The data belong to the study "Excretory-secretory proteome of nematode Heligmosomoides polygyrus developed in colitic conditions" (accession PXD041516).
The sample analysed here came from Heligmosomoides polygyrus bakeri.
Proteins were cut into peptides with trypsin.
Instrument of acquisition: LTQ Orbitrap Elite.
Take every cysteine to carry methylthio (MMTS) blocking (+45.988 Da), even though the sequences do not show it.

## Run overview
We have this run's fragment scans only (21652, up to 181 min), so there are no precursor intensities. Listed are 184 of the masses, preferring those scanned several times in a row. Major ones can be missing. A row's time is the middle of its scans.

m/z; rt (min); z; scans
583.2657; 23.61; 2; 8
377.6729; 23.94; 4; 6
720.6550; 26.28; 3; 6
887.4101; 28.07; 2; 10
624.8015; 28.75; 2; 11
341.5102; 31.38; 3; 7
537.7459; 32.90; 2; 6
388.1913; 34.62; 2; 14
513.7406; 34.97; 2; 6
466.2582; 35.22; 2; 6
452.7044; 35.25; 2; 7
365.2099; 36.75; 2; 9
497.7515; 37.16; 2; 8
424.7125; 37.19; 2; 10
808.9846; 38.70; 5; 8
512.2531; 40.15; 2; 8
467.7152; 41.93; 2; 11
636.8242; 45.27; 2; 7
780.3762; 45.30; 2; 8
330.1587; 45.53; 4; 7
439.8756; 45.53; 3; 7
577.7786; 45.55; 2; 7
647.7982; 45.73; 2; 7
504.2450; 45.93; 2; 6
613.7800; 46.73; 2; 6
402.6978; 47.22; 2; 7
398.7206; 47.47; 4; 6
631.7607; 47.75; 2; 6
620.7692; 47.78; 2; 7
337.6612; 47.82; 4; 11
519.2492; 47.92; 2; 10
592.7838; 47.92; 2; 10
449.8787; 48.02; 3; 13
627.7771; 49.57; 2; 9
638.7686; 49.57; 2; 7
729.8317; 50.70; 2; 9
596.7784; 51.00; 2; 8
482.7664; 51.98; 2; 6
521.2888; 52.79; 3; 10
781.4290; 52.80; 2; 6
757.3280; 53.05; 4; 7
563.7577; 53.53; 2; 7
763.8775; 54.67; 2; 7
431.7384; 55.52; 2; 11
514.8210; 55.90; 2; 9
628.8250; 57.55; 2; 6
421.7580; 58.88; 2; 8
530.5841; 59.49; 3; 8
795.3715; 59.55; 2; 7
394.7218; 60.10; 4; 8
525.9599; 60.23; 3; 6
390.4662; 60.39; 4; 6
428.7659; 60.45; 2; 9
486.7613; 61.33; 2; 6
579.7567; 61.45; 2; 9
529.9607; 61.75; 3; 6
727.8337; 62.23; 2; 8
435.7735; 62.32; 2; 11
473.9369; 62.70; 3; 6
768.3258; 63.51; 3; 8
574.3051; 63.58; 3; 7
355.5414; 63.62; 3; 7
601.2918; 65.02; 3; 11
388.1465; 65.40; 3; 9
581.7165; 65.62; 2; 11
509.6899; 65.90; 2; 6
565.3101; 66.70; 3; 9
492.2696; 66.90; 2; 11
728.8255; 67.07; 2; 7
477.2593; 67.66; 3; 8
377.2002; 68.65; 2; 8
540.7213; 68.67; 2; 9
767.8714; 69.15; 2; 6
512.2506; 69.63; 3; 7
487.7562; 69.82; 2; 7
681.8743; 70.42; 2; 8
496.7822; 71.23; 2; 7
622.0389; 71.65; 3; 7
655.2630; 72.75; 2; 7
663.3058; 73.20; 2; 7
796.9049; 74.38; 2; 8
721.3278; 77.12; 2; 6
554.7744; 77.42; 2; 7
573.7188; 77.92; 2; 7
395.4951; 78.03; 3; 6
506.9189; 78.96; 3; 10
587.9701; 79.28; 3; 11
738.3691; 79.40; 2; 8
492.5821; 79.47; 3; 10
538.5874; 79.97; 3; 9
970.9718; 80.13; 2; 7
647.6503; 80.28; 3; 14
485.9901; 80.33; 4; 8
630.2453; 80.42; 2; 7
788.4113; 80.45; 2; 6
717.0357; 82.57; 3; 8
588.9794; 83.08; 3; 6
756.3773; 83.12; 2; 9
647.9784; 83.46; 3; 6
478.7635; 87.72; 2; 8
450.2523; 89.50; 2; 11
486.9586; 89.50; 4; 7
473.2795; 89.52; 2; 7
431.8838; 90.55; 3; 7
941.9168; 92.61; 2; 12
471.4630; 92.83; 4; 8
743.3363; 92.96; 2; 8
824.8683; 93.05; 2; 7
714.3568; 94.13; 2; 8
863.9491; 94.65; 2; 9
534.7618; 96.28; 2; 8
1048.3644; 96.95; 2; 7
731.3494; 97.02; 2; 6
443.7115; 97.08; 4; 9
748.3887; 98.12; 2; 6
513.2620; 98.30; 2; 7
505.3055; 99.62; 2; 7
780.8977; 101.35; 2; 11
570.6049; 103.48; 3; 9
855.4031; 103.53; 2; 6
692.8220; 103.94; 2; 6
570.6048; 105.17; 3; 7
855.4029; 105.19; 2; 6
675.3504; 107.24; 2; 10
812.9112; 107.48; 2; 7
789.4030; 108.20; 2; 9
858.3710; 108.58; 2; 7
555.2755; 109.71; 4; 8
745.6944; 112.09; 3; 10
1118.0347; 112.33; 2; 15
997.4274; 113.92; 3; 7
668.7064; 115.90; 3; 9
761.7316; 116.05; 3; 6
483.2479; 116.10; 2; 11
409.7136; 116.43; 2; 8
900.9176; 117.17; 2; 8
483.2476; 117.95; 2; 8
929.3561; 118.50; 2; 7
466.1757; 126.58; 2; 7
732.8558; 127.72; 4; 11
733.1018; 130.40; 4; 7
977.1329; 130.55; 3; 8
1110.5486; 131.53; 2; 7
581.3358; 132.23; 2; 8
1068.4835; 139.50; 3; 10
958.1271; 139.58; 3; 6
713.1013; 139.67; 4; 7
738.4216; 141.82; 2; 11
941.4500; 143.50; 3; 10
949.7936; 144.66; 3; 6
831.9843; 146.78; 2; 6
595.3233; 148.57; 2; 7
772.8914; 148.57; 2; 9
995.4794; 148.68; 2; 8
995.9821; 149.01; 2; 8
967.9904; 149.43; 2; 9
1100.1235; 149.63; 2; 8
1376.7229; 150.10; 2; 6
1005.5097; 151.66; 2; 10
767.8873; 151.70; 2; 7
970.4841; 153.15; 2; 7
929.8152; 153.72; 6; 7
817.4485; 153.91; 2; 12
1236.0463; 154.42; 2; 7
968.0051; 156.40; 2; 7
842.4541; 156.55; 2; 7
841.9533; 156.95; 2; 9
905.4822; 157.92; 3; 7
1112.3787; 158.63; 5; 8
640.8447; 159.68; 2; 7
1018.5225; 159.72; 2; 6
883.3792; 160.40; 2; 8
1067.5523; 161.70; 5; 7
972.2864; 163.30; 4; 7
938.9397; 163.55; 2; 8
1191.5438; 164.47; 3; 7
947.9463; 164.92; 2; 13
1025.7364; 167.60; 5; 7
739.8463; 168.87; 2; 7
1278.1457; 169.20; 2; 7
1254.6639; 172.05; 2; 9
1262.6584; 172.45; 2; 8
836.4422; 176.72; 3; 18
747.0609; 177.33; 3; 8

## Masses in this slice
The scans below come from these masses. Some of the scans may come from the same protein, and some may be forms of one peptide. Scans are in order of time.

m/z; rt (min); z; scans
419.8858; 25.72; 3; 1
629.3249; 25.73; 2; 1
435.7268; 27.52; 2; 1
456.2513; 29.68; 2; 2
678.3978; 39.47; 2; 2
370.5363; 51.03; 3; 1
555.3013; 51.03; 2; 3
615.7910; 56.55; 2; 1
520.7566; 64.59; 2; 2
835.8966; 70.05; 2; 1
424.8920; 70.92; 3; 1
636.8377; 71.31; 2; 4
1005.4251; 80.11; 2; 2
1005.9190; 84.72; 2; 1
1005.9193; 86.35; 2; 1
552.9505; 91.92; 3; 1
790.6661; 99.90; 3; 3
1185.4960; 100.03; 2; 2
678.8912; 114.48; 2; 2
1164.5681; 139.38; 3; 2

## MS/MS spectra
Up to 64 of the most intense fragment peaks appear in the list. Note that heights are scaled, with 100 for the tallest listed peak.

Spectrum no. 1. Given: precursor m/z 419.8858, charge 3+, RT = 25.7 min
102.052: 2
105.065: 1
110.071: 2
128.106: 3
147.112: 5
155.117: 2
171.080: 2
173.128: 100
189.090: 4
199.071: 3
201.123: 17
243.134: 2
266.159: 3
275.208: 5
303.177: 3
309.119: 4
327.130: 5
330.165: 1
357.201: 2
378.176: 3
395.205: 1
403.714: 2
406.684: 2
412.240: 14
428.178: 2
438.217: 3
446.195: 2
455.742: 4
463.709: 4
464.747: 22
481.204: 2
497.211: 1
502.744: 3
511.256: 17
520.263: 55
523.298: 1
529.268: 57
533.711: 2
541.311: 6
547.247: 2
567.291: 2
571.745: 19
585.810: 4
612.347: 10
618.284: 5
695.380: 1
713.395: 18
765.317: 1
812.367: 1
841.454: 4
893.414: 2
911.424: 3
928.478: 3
Peptide call: SIESQTAEHKK (high)
Protein: EGF-like domain-containing protein (HPBE_LOCUS12017, A0A183FUV5)
Marked peaks: 173.128 [a2], 529.268 [y9^2+], 520.263 [y9-H2O^2+], 464.747 [y8^2+], 713.395 [y6], 201.123 [b2], 612.347 [y5], 541.311 [y4], 147.112 [y1], 275.208 [y2], 455.742 [y8-H2O^2+], 585.810 [y10^2+], 841.454 [y7], 928.478 [y8], 266.159 [HK internal], 357.201 [y6^2+], 110.071 [imm(H)], 243.134 [IE internal], 695.380 [y6-H2O], 330.165 [b3], 523.298 [y4-H2O], 395.205 [EHK internal]

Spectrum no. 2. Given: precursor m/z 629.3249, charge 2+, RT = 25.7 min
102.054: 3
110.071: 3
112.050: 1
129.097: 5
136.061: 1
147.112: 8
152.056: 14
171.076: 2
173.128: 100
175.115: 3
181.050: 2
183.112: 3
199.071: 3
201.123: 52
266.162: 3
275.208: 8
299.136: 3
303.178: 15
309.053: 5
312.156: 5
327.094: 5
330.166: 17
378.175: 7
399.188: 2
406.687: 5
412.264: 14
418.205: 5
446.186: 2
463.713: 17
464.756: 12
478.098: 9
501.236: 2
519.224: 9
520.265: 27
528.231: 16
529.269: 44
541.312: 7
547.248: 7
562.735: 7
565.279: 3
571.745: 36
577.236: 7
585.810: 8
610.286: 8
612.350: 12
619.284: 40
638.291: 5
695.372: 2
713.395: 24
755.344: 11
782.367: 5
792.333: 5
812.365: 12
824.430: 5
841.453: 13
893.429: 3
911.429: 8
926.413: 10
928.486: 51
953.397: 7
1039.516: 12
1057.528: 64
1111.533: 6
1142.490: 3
Same neutral mass as scan 1, at another charge and at about the same time. The peaks in common include that scan's y2, y4, y5, y6, y7, y8, y9^2+ and y10^2+.
Peptide call: SIESQTAEHKK (high)
Protein: EGF-like domain-containing protein (HPBE_LOCUS12017, A0A183FUV5)
Marked peaks: 173.128 [a2], 1057.528 [y9], 201.123 [b2], 928.486 [y8], 529.269 [y9^2+], 520.265 [y9-H2O^2+], 713.395 [y6], 330.166 [b3], 528.231 [b5-NH3], 412.264 [y3], 841.453 [y7], 612.350 [y5], 1039.516 [y9-H2O], 585.810 [y10^2+], 275.208 [y2], 147.112 [y1], 541.312 [y4], 1111.533 [b10], 824.430 [y7-NH3], 312.156 [b3-H2O], 110.071 [imm(H)], 183.112 [b2-H2O], 266.162 [HK internal], 102.054 [imm(E)], 399.188 [b4-H2O], 446.186 [ESQT internal]

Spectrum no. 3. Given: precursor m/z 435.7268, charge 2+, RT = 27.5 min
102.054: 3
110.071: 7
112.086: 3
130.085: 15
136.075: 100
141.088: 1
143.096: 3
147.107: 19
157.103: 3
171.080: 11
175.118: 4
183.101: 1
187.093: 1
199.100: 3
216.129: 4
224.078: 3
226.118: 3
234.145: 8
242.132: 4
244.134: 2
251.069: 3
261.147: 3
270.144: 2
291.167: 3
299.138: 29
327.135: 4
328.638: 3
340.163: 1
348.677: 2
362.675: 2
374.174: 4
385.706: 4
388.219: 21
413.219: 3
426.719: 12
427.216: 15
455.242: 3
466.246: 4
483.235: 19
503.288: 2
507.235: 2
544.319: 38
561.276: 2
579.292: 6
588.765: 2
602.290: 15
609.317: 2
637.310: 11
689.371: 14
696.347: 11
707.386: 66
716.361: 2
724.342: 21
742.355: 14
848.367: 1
Peptide call: YYRPGSK (high)
Protein: Transforming growth factor beta mimic 6 (A0A2P1IQ80)
Marked peaks: 136.075 [imm(Y)], 707.386 [y6], 544.319 [y5], 299.138 [a2], 724.342 [b6], 388.219 [y4], 483.235 [b3], 427.216 [p-NH3^2+], 130.085 [y1-NH3], 689.371 [y6-H2O], 426.719 [p-H2O^2+], 696.347 [a6], 637.310 [b5], 234.145 [y2], 327.135 [b2], 291.167 [y3], 455.242 [a3], 112.086 [imm(R-NH3)], 609.317 [a5], 362.675 [b6^2+]

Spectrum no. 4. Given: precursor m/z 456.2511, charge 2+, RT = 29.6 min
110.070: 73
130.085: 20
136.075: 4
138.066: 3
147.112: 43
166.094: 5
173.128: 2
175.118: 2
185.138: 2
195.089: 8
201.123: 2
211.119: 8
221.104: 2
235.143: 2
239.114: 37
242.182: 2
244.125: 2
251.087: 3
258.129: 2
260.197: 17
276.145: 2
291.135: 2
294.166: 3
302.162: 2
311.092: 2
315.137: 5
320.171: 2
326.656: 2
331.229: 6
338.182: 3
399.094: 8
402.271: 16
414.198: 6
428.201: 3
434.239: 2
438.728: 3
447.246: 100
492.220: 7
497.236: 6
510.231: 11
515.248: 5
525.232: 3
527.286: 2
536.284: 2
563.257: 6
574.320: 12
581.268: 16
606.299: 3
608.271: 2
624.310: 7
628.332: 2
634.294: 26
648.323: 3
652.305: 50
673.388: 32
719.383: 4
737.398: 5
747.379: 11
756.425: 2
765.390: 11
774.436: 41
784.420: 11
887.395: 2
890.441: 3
Peptide call: HTVGDAAIK (high)
Protein: Transforming growth factor beta mimic 6 (A0A2P1IQ80)
Marked peaks: 447.246 [p-H2O^2+], 110.070 [imm(H)], 652.305 [b7], 147.112 [y1], 774.436 [y8], 239.114 [b2], 673.388 [y7], 634.294 [b7-H2O], 130.085 [y1-NH3], 260.197 [y2], 581.268 [b6], 402.271 [y4], 574.320 [y6], 747.379 [b8-H2O], 510.231 [b5], 765.390 [b8], 211.119 [a2], 624.310 [a7], 492.220 [b5-H2O], 563.257 [b6-H2O], 737.398 [a8], 338.182 [b3], 756.425 [y8-H2O], 291.135 [b6^2+], 221.104 [b2-H2O], 173.128 [TV-CO internal], 320.171 [b3-H2O], 201.123 [TV internal], 326.656 [b7^2+]

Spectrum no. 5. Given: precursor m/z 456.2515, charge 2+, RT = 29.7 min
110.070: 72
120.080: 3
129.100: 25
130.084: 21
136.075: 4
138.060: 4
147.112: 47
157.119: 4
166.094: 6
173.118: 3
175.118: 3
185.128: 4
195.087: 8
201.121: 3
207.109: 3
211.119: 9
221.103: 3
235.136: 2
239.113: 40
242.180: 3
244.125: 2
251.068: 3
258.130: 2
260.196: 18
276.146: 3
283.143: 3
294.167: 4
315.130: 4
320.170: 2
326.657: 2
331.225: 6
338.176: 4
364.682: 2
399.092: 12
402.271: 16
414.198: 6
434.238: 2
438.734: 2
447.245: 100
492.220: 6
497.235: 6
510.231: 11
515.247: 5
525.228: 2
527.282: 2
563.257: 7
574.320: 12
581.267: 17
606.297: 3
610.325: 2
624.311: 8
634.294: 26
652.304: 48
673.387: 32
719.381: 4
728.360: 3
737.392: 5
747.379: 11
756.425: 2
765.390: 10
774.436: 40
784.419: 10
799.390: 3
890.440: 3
The same precursor as scan 4 and at about the same time. The peaks in common include scan 4's b7^2+, b8, y1, y2, y4, y6, y7 and y8.
Peptide call: HTVGDAAIK (high)
Protein: Transforming growth factor beta mimic 6 (A0A2P1IQ80)
Marked peaks: 447.245 [p-H2O^2+], 110.070 [imm(H)], 652.304 [b7], 147.112 [y1], 774.436 [y8], 239.113 [b2], 673.387 [y7], 634.294 [b7-H2O], 130.084 [y1-NH3], 260.196 [y2], 581.267 [b6], 402.271 [y4], 574.320 [y6], 747.379 [b8-H2O], 510.231 [b5], 765.390 [b8], 211.119 [a2], 624.311 [a7], 563.257 [b6-H2O], 492.220 [b5-H2O], 737.392 [a8], 315.130 [GDAA internal], 185.128 [AI internal], 221.103 [b2-H2O], 756.425 [y8-H2O], 326.657 [b7^2+], 320.170 [b3-H2O]

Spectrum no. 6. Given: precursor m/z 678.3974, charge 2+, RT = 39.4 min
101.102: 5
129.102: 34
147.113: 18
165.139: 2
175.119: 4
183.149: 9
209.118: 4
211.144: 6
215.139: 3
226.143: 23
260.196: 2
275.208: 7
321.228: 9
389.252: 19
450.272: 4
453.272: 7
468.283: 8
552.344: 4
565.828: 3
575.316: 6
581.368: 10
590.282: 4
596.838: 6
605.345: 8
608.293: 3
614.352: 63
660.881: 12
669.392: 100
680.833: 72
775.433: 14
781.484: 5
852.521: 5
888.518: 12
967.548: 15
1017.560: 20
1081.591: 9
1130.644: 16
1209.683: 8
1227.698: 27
Peptide call: KPIELVTADNKK (high)
Protein: EGF-like domain-containing protein (HPBE_LOCUS12017, A0A183FUV5)
Marked peaks: 669.392 [p-H2O^2+], 614.352 [y11^2+], 129.102 [y1-H2O], 1227.698 [y11], 1017.560 [y9], 389.252 [y3], 147.113 [y1], 1130.644 [y10], 967.548 [b9], 775.433 [y7], 888.518 [y8], 581.368 [b5], 321.228 [b3-H2O], 1081.591 [b10], 183.149 [PI-CO internal], 605.345 [b11^2+], 1209.683 [b11], 468.283 [b4], 275.208 [y2], 453.272 [PIEL internal], 211.144 [PI internal], 596.838 [b11-NH3^2+], 575.316 [y5], 852.521 [b8], 781.484 [b7], 552.344 [PIELV internal], 450.272 [b4-H2O], 565.828 [y10^2+]

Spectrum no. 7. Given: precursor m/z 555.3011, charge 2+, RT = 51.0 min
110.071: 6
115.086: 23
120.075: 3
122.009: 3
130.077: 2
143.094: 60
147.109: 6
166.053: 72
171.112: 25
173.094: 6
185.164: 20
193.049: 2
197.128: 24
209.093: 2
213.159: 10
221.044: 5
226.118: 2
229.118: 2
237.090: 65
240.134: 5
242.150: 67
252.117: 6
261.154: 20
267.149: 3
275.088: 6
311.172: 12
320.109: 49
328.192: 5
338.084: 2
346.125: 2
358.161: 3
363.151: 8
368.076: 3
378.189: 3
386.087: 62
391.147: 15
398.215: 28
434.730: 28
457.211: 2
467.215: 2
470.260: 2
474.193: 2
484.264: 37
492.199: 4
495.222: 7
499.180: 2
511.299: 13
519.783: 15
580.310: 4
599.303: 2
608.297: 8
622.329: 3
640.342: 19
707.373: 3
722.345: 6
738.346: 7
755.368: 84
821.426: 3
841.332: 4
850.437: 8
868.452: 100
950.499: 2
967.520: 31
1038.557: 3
Peptide call: AAVLDELHNK (high)
Protein: EGF-like domain-containing protein (HPBE_LOCUS12017, A0A183FUV5)
Marked peaks: 868.452 [y7], 755.368 [y6], 242.150 [b3], 484.264 [y8^2+], 967.520 [y8], 434.730 [y7^2+], 398.215 [y3], 171.112 [AV internal], 115.086 [a2], 261.154 [y2], 185.164 [VL-CO internal], 640.342 [y5], 519.783 [y9^2+], 511.299 [y4], 213.159 [VL internal], 850.437 [y7-H2O], 738.346 [y6-NH3], 495.222 [DELH internal], 110.071 [imm(H)], 622.329 [y5-H2O], 358.161 [LDE internal], 378.189 [y6^2+], 1038.557 [y9], 229.118 [LD internal], 599.303 [b6], 950.499 [y8-NH3], 470.260 [b5]

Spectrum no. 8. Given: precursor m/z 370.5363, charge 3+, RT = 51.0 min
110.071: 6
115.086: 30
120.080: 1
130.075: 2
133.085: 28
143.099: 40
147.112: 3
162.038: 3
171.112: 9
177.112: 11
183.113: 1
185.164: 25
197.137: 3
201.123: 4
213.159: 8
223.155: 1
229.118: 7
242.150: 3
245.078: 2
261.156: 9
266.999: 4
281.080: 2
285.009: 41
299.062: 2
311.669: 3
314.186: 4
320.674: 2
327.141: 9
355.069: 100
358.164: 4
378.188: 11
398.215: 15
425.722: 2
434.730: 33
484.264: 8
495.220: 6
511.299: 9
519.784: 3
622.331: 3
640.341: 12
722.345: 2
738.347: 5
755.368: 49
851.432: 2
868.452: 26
The same neutral mass as scan 7, in a different charge state and at about the same time. The peaks in common include that scan's y4, y5, y6, y6^2+, y7, y7^2+, y8^2+ and y9^2+.
Peptide call: AAVLDELHNK (high)
Protein: EGF-like domain-containing protein (HPBE_LOCUS12017, A0A183FUV5)
Marked peaks: 755.368 [y6], 434.730 [y7^2+], 115.086 [a2], 868.452 [y7], 185.164 [VL-CO internal], 398.215 [y3], 640.341 [y5], 378.188 [y6^2+], 171.112 [AV internal], 261.156 [y2], 511.299 [y4], 484.264 [y8^2+], 213.159 [VL internal], 229.118 [LD internal], 110.071 [imm(H)], 495.220 [DELH internal], 738.347 [y6-NH3], 201.123 [LD-CO internal], 358.164 [LDE internal], 147.112 [y1], 242.150 [b3], 311.669 [y5-H2O^2+], 519.784 [y9^2+], 622.331 [y5-H2O], 245.078 [DE internal], 851.432 [y7-NH3], 425.722 [y7-H2O^2+], 320.674 [y5^2+]

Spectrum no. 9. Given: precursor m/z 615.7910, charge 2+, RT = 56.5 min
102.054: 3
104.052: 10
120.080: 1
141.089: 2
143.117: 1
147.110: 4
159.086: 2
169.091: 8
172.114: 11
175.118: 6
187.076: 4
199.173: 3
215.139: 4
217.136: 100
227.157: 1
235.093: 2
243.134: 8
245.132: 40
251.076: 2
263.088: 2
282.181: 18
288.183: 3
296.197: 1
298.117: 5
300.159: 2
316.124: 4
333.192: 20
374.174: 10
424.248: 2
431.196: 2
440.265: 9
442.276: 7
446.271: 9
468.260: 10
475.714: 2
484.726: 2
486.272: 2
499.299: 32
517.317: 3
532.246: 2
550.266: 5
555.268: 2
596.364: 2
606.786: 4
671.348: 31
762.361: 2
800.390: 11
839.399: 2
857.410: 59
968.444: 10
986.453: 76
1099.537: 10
Peptide call: MLEGEGDGPGLR (high)
Protein: Intermediate filament protein A (HPBE_LOCUS11501, A0A3P8CL22)
Marked peaks: 217.136 [a2], 986.453 [y10], 857.410 [y9], 245.132 [b2], 499.299 [y5], 671.348 [y7], 800.390 [y8], 968.444 [y10-H2O], 1099.537 [y11], 104.052 [imm(M)], 374.174 [b3], 243.134 [LE internal], 442.276 [y4], 175.118 [y1], 215.139 [LE-CO internal], 606.786 [p-H2O^2+], 102.054 [imm(E)], 431.196 [b4], 839.399 [y9-H2O], 484.726 [y10-H2O^2+]

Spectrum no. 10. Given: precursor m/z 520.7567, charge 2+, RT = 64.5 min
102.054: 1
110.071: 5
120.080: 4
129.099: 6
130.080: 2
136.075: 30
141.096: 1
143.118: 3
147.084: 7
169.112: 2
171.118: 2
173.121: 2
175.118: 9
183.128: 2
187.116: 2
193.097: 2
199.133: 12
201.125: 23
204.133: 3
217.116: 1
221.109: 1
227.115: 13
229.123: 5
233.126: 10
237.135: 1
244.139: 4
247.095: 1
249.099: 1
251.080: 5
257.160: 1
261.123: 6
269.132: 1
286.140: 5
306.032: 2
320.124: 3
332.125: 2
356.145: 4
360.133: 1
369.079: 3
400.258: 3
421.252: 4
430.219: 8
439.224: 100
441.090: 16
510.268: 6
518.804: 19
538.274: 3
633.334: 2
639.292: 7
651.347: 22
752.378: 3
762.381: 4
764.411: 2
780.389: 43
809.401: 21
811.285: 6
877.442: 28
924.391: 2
Peptide call: YPEETFVR (fairly high)
Protein: Transforming growth factor beta mimic 6 (A0A2P1IQ80)
Marked peaks: 439.224 [y7^2+], 780.389 [y6], 136.075 [imm(Y)], 877.442 [y7], 651.347 [y5], 233.126 [a2], 175.118 [y1], 430.219 [y7-H2O^2+], 261.123 [b2], 762.381 [y6-H2O], 421.252 [y3], 356.145 [PEE internal], 120.080 [imm(F)], 633.334 [y5-H2O], 102.054 [imm(E)], 257.160 [y2-NH3]

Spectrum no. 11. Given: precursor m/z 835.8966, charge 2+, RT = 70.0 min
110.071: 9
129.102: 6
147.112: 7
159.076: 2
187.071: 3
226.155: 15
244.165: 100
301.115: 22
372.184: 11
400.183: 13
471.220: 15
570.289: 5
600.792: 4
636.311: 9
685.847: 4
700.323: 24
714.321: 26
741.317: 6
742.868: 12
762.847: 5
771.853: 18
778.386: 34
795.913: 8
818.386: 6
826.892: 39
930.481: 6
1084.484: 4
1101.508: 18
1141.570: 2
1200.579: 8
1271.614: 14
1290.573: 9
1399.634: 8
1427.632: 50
Peptide call: DAGGVAVGFRPNCHPK (high)
Protein: EGF-like domain-containing protein (HPBE_LOCUS12017, A0A183FUV5)
Marked peaks: 244.165 [y2], 1427.632 [b14], 826.892 [p-H2O^2+], 778.386 [y15^2+], 714.321 [b14^2+], 301.115 [b4], 1101.508 [y9], 471.220 [b6], 226.155 [y2-H2O], 1271.614 [y11], 400.183 [b5], 742.868 [y14^2+], 1290.573 [b13], 636.311 [y11^2+], 110.071 [imm(H)], 1200.579 [y10], 1399.634 [a14], 147.112 [y1], 129.102 [y1-H2O], 930.481 [b10], 741.317 [y6], 762.847 [b15^2+], 570.289 [b7], 600.792 [y10^2+], 1084.484 [y9-NH3], 685.847 [y12^2+], 187.071 [b2], 1141.570 [b12], 159.076 [a2]

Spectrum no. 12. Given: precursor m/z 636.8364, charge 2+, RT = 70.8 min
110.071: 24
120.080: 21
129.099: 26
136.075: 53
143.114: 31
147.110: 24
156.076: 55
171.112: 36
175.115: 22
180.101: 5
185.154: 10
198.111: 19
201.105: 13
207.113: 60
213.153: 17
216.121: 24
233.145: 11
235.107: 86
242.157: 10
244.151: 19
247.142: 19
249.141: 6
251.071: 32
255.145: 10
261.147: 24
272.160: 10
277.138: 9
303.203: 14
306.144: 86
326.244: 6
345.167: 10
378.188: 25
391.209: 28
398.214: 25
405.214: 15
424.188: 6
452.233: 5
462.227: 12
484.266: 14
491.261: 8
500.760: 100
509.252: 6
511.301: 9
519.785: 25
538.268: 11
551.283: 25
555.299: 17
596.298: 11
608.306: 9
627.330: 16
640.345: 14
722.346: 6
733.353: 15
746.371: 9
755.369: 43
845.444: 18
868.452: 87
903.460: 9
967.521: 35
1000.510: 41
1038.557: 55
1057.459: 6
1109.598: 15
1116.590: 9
Against scan 7, the neutral mass is about 163.07 Da heavier. Recurring here: that scan's y5, y6, y6^2+, y7, y8, y8^2+, y9 and y9^2+. Moved by the same mass: scan 7's b3 to 405.214 (b4 here).
Peptide call: YAAVLDELHNK (fairly high)
Protein: EGF-like domain-containing protein (HPBE_LOCUS12017, A0A183FUV5)
Marked peaks: 868.452 [y7], 235.107 [b2], 306.144 [b3], 207.113 [a2], 1038.557 [y9], 136.075 [imm(Y)], 755.369 [y6], 171.112 [AV internal], 967.521 [y8], 398.214 [y3], 378.188 [y6^2+], 519.785 [y9^2+], 110.071 [imm(H)], 555.299 [y10^2+], 1109.598 [y10], 405.214 [b4], 640.345 [y5], 484.266 [y8^2+], 511.301 [y4]

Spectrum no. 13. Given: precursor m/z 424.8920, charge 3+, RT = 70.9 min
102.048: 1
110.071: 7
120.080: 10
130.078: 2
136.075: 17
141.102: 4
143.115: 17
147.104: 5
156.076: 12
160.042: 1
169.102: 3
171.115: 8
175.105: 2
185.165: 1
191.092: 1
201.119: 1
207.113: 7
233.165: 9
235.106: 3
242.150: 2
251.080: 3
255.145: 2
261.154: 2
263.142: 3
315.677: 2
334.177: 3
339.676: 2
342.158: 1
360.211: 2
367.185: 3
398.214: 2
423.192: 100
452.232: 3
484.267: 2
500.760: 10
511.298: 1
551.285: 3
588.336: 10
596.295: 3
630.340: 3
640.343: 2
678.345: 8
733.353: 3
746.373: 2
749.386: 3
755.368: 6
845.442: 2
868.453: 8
Same neutral mass as scan 12, in a different charge state and at about the same time. The peaks in common include scan 12's b2, y3, y4, y5, y6, y7 and y8^2+.
Peptide call: YAAVLDELHNK (high)
Protein: EGF-like domain-containing protein (HPBE_LOCUS12017, A0A183FUV5)
Marked peaks: 136.075 [imm(Y)], 868.453 [y7], 207.113 [a2], 110.071 [imm(H)], 755.368 [y6], 235.106 [b2], 261.154 [y2], 398.214 [y3], 484.267 [y8^2+], 640.343 [y5], 511.298 [y4]

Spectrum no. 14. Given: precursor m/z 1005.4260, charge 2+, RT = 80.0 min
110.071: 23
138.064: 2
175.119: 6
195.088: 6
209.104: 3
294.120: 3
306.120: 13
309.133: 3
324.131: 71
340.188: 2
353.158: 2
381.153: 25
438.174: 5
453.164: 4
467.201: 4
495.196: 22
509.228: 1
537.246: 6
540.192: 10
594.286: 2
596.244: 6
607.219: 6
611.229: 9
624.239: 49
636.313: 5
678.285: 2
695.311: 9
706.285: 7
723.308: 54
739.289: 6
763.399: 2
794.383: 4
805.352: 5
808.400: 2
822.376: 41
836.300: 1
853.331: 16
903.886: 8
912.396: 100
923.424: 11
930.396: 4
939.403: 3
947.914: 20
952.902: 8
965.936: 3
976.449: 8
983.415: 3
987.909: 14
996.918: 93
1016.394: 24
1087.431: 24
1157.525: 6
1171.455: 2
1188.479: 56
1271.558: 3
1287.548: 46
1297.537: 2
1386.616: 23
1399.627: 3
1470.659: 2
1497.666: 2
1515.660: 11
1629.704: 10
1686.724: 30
Peptide call: DAHGNEVVTAYNQASECR (high)
Protein: EGF-like domain-containing protein (HPBE_LOCUS12017, A0A183FUV5)
Marked peaks: 912.396 [y16^2+], 996.918 [p-NH3^2+], 324.131 [b3], 1188.479 [y10], 723.308 [b7], 624.239 [b6], 1287.548 [y11], 822.376 [b8], 381.153 [b4], 1016.394 [y8], 1087.431 [y9], 1386.616 [y12], 110.071 [imm(H)], 495.196 [b5], 947.914 [y17^2+], 853.331 [y7], 306.120 [b3-H2O], 923.424 [b9], 1515.660 [y13], 1629.704 [y14], 540.192 [y4], 695.311 [a7], 611.229 [y5], 903.886 [y16-NH3^2+], 976.449 [b10-H2O], 706.285 [b7-NH3], 596.244 [a6], 739.289 [y6], 175.119 [y1], 195.088 [HG internal], 1157.525 [b11], 438.174 [HGNE internal], 805.352 [b8-NH3], 453.164 [y3], 467.201 [a5], 794.383 [a8], 939.403 [y17-NH3^2+], 209.104 [AH internal], 1271.558 [b12], 1399.627 [b13], 309.133 [HGN internal], 1470.659 [b14], 353.158 [a4], 1171.455 [y10-NH3], 836.300 [y7-NH3]

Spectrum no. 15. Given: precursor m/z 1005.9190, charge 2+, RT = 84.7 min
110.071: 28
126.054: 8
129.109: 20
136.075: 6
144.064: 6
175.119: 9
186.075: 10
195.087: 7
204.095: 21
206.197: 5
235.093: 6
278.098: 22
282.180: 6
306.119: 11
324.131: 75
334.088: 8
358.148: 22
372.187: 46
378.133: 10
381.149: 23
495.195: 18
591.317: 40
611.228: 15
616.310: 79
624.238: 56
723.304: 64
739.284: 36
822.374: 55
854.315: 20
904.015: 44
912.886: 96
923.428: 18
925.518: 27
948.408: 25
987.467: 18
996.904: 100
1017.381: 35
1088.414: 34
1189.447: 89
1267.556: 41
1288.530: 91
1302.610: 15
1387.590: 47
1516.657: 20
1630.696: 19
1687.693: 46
Compared with scan 14, this peptide measures about 0.99 Da heavier. Shared peaks include scan 14's b5, b6, b7, b8, b9, y1, y5 and y6. Moved by the same mass: scan 14's y7 to 854.315, y8 to 1017.381, y9 to 1088.414, y10 to 1189.447, y11 to 1288.530.
Peptide call: DAHGNEVVTAYN(+0.98)QASECR (fairly high); DAHGNEVVTAYNQ(+0.98)ASECR (very low)
Protein: EGF-like domain-containing protein (HPBE_LOCUS12017, A0A183FUV5)
Marked peaks (best match): 996.904 [p-H2O^2+], 912.886 [y16^2+], 1288.530 [y11], 1189.447 [y10], 324.131 [b3], 723.304 [b7], 624.238 [b6], 822.374 [b8], 1387.590 [y12], 1687.693 [b16], 739.284 [y6], 1017.381 [y8], 1088.414 [y9], 110.071 [imm(H)], 948.408 [y17^2+], 381.149 [b4], 1516.657 [y13], 854.315 [y7], 1630.696 [y14], 923.428 [b9], 495.195 [b5], 611.228 [y5], 306.119 [b3-H2O], 175.119 [y1], 195.087 [HG internal], 136.075 [imm(Y)]

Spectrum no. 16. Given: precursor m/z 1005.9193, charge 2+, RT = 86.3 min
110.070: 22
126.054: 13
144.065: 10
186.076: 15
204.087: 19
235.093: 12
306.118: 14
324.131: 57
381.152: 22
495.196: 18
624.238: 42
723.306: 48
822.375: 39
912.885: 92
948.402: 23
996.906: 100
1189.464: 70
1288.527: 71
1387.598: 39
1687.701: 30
Peptide call: DAHGNEVVTAYNQ(+0.98)ASECR (low); DAHGNEVVTAYN(+0.98)QASECR (very low)
Protein: EGF-like domain-containing protein (HPBE_LOCUS12017, A0A183FUV5), if the peptide is right
Marked peaks (best match): 996.906 [p-H2O^2+], 912.885 [y16^2+], 1288.527 [y11], 1189.464 [y10], 324.131 [b3], 723.306 [b7], 624.238 [b6], 1387.598 [y12], 822.375 [b8], 948.402 [y17^2+], 110.070 [imm(H)], 381.152 [b4], 495.196 [b5], 306.118 [b3-H2O]

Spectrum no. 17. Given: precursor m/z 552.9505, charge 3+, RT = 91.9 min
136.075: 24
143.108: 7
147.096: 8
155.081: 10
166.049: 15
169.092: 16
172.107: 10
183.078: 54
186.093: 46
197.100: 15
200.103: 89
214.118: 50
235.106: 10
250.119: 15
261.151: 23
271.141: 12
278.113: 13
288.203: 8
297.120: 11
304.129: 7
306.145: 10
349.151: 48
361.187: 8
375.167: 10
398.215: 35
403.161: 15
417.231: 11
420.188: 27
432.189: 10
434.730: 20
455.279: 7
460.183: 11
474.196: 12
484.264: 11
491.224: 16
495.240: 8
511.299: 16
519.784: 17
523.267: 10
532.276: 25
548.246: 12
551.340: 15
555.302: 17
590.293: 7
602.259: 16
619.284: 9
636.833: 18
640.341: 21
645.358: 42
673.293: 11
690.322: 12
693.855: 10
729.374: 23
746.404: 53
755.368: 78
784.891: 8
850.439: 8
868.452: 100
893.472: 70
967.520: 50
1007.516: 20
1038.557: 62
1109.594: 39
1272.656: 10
Against scan 12, this peptide measures about 384.17 Da heavier. Recurring here: scan 12's y6, y7, y8, y8^2+, y9, y9^2+, y10 and y10^2+. Moved by the same mass: scan 12's b2 to 619.284 (b6 here), b3 to 690.322 (b7 here).
Peptide call: AQANYAAVLDELHNK (high)
Protein: EGF-like domain-containing protein (HPBE_LOCUS12017, A0A183FUV5)
Marked peaks: 868.452 [y7], 200.103 [b2], 755.368 [y6], 1038.557 [y9], 183.078 [b2-NH3], 967.520 [y8], 349.151 [ANY internal], 1109.594 [y10], 398.215 [y3], 420.188 [ANYA internal], 136.075 [imm(Y)], 729.374 [y13^2+], 640.341 [y5], 434.730 [y7^2+], 636.833 [y11^2+], 519.784 [y9^2+], 555.302 [y10^2+], 511.299 [y4], 602.259 [b6-NH3], 250.119 [NY-CO internal], 278.113 [NY internal], 271.141 [b3], 548.246 [b5], 690.322 [b7], 673.293 [b7-NH3], 484.264 [y8^2+], 306.145 [YAA internal], 172.107 [a2], 693.855 [y12^2+], 1272.656 [y11], 235.106 [YA internal], 619.284 [b6], 850.439 [y7-H2O], 784.891 [y14-NH3^2+]

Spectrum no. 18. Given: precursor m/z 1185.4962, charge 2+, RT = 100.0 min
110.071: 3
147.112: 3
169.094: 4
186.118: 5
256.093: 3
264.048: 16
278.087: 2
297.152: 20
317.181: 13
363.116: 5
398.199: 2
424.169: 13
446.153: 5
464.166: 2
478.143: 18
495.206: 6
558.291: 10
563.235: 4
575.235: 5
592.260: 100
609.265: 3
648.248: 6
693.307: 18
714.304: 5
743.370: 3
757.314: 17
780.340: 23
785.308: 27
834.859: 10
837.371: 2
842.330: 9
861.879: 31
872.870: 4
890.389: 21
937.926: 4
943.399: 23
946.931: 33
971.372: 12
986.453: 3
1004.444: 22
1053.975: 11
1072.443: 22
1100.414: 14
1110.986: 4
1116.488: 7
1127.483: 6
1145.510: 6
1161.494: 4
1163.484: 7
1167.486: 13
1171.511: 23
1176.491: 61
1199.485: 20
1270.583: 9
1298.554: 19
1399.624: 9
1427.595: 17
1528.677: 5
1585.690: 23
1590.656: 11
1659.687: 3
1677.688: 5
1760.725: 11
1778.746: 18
Peptide call: CNVDLGHGEEVVEYSTPAQCK (high)
Protein: EGF-like domain-containing protein (HPBE_LOCUS12017, A0A183FUV5)
Marked peaks: 592.260 [y5], 1176.491 [p-H2O^2+], 946.931 [y17^2+], 861.879 [y15^2+], 785.308 [b7], 943.399 [y8], 1585.690 [y14], 780.340 [y7], 1171.511 [y10], 1004.444 [y18^2+], 1072.443 [y9], 890.389 [y16^2+], 1199.485 [b11], 1298.554 [b12], 1778.746 [b16], 693.307 [y6], 478.143 [b4], 757.314 [a7], 1427.595 [b13], 264.048 [b2], 1100.414 [b10], 424.169 [y3], 971.372 [b9], 1760.725 [b16-H2O], 1053.975 [y19^2+], 1590.656 [b14], 1270.583 [y11], 1399.624 [y12], 842.330 [b8], 648.248 [b6], 495.206 [y4], 1677.688 [b15], 1528.677 [y13], 575.235 [y5-NH3], 446.153 [PAQC internal], 714.304 [b13^2+], 363.116 [b3], 937.926 [y17-H2O^2+], 147.112 [y1], 1659.687 [b15-H2O], 110.071 [imm(H)]

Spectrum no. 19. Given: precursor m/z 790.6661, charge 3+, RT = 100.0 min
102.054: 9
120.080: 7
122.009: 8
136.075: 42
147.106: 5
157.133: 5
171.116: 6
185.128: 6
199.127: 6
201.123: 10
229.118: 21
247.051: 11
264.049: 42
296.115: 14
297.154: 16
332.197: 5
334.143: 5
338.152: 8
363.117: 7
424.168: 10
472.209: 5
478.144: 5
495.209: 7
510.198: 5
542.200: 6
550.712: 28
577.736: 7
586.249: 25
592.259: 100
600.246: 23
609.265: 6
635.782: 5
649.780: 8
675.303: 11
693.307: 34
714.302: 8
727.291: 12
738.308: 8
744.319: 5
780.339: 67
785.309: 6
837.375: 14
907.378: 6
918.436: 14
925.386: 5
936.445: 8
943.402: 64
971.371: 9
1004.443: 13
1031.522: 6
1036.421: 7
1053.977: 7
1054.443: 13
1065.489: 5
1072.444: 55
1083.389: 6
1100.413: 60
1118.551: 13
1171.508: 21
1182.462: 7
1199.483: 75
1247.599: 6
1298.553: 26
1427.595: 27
Same neutral mass as scan 18, at another charge and at about the same time. Shared peaks include that scan's y5, y6, y7, y8, y9, y10, y18^2+ and y19^2+.
Peptide call: CNVDLGHGEEVVEYSTPAQCK (high)
Protein: EGF-like domain-containing protein (HPBE_LOCUS12017, A0A183FUV5)
Marked peaks: 592.259 [y5], 1199.483 [b11], 780.339 [y7], 943.402 [y8], 1100.413 [b10], 1072.444 [y9], 264.049 [b2], 136.075 [imm(Y)], 693.307 [y6], 550.712 [b10^2+], 1427.595 [b13], 1298.553 [b12], 600.246 [b11^2+], 229.118 [DL internal], 1171.508 [y10], 297.154 [PAQ internal], 1054.443 [y9-H2O], 1004.443 [y18^2+], 424.168 [y3], 201.123 [DL-CO internal], 971.371 [b9], 102.054 [imm(E)], 649.780 [b12^2+], 122.009 [a1], 714.302 [b13^2+], 338.152 [y6-H2O^2+], 363.117 [b3], 495.209 [y4], 1182.462 [b11-NH3], 1053.977 [y19^2+], 785.309 [b7], 1083.389 [b10-NH3], 542.200 [b10-NH3^2+], 478.144 [b4], 472.209 [y8^2+], 925.386 [y8-H2O]

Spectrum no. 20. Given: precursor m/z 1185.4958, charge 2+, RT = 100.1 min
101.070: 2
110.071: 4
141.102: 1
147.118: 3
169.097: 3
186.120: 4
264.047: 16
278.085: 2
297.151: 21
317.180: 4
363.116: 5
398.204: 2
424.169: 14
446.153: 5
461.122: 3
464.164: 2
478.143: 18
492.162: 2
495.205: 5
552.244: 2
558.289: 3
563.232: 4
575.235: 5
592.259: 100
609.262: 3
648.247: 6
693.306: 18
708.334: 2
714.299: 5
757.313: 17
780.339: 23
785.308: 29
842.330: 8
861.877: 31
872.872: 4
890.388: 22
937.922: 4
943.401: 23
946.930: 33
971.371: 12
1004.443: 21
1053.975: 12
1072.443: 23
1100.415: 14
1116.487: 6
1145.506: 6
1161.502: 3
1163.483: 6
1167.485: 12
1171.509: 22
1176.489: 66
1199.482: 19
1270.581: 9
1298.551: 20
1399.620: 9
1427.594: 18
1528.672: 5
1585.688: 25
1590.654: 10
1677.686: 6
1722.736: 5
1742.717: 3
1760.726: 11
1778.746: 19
Same neutral mass as scan 19, in a different charge state and at about the same time. Recurring here: that scan's y5, y6, y7, y8, y9, y10, y18^2+ and y19^2+.
Peptide call: CNVDLGHGEEVVEYSTPAQCK (high)
Protein: EGF-like domain-containing protein (HPBE_LOCUS12017, A0A183FUV5)
Marked peaks: 592.259 [y5], 1176.489 [p-H2O^2+], 946.930 [y17^2+], 861.877 [y15^2+], 785.308 [b7], 1585.688 [y14], 943.401 [y8], 1072.443 [y9], 780.339 [y7], 890.388 [y16^2+], 1171.509 [y10], 1004.443 [y18^2+], 1298.551 [b12], 1199.482 [b11], 1778.746 [b16], 478.143 [b4], 1427.594 [b13], 693.306 [y6], 757.313 [a7], 264.047 [b2], 1100.415 [b10], 424.169 [y3], 1053.975 [y19^2+], 971.371 [b9], 1760.726 [b16-H2O], 1590.654 [b14], 1399.620 [y12], 1270.581 [y11], 842.330 [b8], 648.247 [b6], 1677.686 [b15], 575.235 [y5-NH3], 363.116 [b3], 1528.672 [y13], 495.205 [y4], 1722.736 [y15], 714.299 [b13^2+], 446.153 [PAQC internal], 937.922 [y17-H2O^2+], 110.071 [imm(H)], 169.097 [PA internal], 398.204 [TPAQ internal], 101.070 [imm(Q)], 141.102 [PA-CO internal]

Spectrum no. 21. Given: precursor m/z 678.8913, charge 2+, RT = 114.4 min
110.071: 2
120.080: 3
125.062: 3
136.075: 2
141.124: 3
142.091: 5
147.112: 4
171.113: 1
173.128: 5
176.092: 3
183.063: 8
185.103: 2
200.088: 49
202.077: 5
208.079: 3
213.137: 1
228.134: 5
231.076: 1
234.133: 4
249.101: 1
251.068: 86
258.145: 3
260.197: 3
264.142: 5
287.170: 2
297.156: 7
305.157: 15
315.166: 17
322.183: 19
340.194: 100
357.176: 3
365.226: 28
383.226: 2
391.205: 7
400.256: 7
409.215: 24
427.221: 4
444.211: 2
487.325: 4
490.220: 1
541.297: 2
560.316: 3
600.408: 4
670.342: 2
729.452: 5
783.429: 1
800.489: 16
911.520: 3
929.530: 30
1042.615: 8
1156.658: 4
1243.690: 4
Peptide call: LSNIEAEINLLK (high)
Protein: Intermediate filament protein A (HPBE_LOCUS11501, A0A3P8CL22)
Marked peaks: 929.530 [y8], 365.226 [y6^2+], 315.166 [b3], 800.489 [y7], 1042.615 [y9], 297.156 [b3-H2O], 729.452 [y6], 173.128 [a2], 1156.658 [y10], 1243.690 [y11], 487.325 [y4], 147.112 [y1], 600.408 [y5], 911.520 [y8-H2O], 357.176 [NIE internal], 260.197 [y2], 287.170 [a3], 444.211 [SNIE internal]

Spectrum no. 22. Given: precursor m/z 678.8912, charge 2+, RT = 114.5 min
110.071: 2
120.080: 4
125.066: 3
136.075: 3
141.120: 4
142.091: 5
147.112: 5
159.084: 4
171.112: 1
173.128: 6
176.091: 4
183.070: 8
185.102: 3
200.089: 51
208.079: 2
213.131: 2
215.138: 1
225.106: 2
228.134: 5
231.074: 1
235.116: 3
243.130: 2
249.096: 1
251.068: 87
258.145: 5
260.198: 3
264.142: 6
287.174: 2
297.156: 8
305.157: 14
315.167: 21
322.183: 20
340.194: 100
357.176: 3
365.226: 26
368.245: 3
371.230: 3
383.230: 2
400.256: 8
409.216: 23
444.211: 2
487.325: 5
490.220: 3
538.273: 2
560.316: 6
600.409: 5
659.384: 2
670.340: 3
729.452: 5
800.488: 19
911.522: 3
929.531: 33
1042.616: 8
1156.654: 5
Same precursor as scan 21 and at about the same time. Recurring here: that scan's y4, y5, y6, y6^2+, y7, y8, y9 and y10.
Peptide call: LSNIEAEINLLK (high)
Protein: Intermediate filament protein A (HPBE_LOCUS11501, A0A3P8CL22)
Marked peaks: 929.531 [y8], 365.226 [y6^2+], 315.167 [b3], 800.488 [y7], 297.156 [b3-H2O], 1042.616 [y9], 173.128 [a2], 729.452 [y6], 1156.654 [y10], 600.409 [y5], 147.112 [y1], 487.325 [y4], 911.522 [y8-H2O], 357.176 [NIE internal], 260.198 [y2], 444.211 [SNIE internal], 287.174 [a3]

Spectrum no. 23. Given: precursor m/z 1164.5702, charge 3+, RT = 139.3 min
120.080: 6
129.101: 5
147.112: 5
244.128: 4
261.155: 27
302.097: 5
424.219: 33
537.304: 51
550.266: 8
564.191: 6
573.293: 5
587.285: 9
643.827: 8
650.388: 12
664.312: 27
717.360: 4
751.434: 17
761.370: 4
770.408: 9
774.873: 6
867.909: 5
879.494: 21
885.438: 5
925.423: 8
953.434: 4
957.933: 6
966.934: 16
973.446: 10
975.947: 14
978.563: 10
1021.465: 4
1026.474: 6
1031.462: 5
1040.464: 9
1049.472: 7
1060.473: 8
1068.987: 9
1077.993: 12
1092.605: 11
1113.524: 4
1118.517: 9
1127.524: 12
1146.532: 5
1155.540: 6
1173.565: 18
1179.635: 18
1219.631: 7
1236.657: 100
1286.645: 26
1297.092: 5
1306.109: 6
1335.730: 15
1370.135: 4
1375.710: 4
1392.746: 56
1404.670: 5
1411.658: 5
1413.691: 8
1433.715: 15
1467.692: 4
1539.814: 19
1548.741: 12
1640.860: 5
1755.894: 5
Peptide call: GQGGIHNPPDSLLFDGEDTFGVGSNVQTILYNK via the M+2 peak (high)
Protein: Intermediate filament protein A (HPBE_LOCUS11501, A0A3P8CL22)
Marked peaks: 1236.657 [y11], 1392.746 [y13], 537.304 [y4], 424.219 [y3], 664.312 [b7], 261.155 [y2], 1286.645 [b13], 879.494 [y7], 1539.814 [y14], 1179.635 [y10], 1173.565 [b12], 751.434 [y6], 966.934 [b19-H2O^2+], 1335.730 [y12], 1433.715 [b14], 975.947 [b19^2+], 1077.993 [b21^2+], 650.388 [y5], 1127.524 [b22^2+], 1548.741 [b15], 1092.605 [y9], 973.446 [b10], 978.563 [y8], 1068.987 [b21-H2O^2+], 770.408 [y14^2+], 587.285 [b12^2+], 1118.517 [b22-H2O^2+], 1040.464 [b20-H2O^2+], 643.827 [b13^2+], 925.423 [b18^2+], 1060.473 [b11], 1413.691 [y26^2+], 550.266 [b6], 1049.472 [b20^2+], 1219.631 [y11-NH3], 1155.540 [b12-H2O], 774.873 [b15^2+], 1306.109 [b26^2+], 120.080 [imm(F)], 867.909 [b17^2+], 1411.658 [b28-H2O^2+], 1640.860 [y15], 147.112 [y1], 129.101 [y1-H2O], 1755.894 [y16], 1297.092 [b26-H2O^2+], 302.097 [DGE internal], 1375.710 [y13-NH3], 761.370 [b8], 1370.135 [b27^2+], 717.360 [b14^2+], 244.128 [y2-NH3]

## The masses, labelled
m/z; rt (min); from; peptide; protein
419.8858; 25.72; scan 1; SIESQTAEHKK; EGF-like domain-containing protein (A0A183FUV5)
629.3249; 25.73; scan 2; SIESQTAEHKK; EGF-like domain-containing protein (A0A183FUV5)
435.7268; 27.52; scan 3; YYRPGSK; Transforming growth factor beta mimic 6 (A0A2P1IQ80)
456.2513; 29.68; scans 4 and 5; HTVGDAAIK; Transforming growth factor beta mimic 6 (A0A2P1IQ80)
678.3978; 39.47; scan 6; KPIELVTADNKK; EGF-like domain-containing protein (A0A183FUV5)
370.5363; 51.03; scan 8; AAVLDELHNK; EGF-like domain-containing protein (A0A183FUV5)
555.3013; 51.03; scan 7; AAVLDELHNK; EGF-like domain-containing protein (A0A183FUV5)
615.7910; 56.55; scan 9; MLEGEGDGPGLR; Intermediate filament protein A (A0A3P8CL22)
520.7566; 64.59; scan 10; YPEETFVR; Transforming growth factor beta mimic 6 (A0A2P1IQ80)
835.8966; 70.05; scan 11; DAGGVAVGFRPNCHPK; EGF-like domain-containing protein (A0A183FUV5)
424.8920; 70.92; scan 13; YAAVLDELHNK; EGF-like domain-containing protein (A0A183FUV5)
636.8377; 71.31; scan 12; YAAVLDELHNK; EGF-like domain-containing protein (A0A183FUV5)
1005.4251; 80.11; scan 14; DAHGNEVVTAYNQASECR; EGF-like domain-containing protein (A0A183FUV5)
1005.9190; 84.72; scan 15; DAHGNEVVTAYN(+0.98)QASECR (site uncertain); EGF-like domain-containing protein (A0A183FUV5)
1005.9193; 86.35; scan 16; DAHGNEVVTAYNQ(+0.98)ASECR (only a guess); EGF-like domain-containing protein (A0A183FUV5), if the peptide is right
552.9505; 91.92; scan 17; AQANYAAVLDELHNK; EGF-like domain-containing protein (A0A183FUV5)
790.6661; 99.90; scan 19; CNVDLGHGEEVVEYSTPAQCK; EGF-like domain-containing protein (A0A183FUV5)
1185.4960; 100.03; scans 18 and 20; CNVDLGHGEEVVEYSTPAQCK; EGF-like domain-containing protein (A0A183FUV5)
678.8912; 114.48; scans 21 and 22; LSNIEAEINLLK; Intermediate filament protein A (A0A3P8CL22)
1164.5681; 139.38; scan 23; GQGGIHNPPDSLLFDGEDTFGVGSNVQTILYNK via the M+2 peak; Intermediate filament protein A (A0A3P8CL22)

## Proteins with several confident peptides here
- Scans 1, 2, 6, 7, 8, 11, 12, 13, 14, 15, 17, 18, 19 and 20: 8 peptides of EGF-like domain-containing protein (HPBE_LOCUS12017, A0A183FUV5). These scans cover residues 20-35, 63-74, 101-121, 123-133, 164-181 and 225-239 of its 291 residues. Scan 16 may belong here too.
- Scans 3, 4, 5 and 10: 3 peptides of Transforming growth factor beta mimic 6 (A0A2P1IQ80). These scans cover residues 39-47, 139-146 and 217-223 of its 254 residues.
- Scans 9, 21, 22 and 23: 3 peptides of Intermediate filament protein A (HPBE_LOCUS11501, A0A3P8CL22). These scans cover residues 179-190, 414-425 and 529-561 of its 578 residues.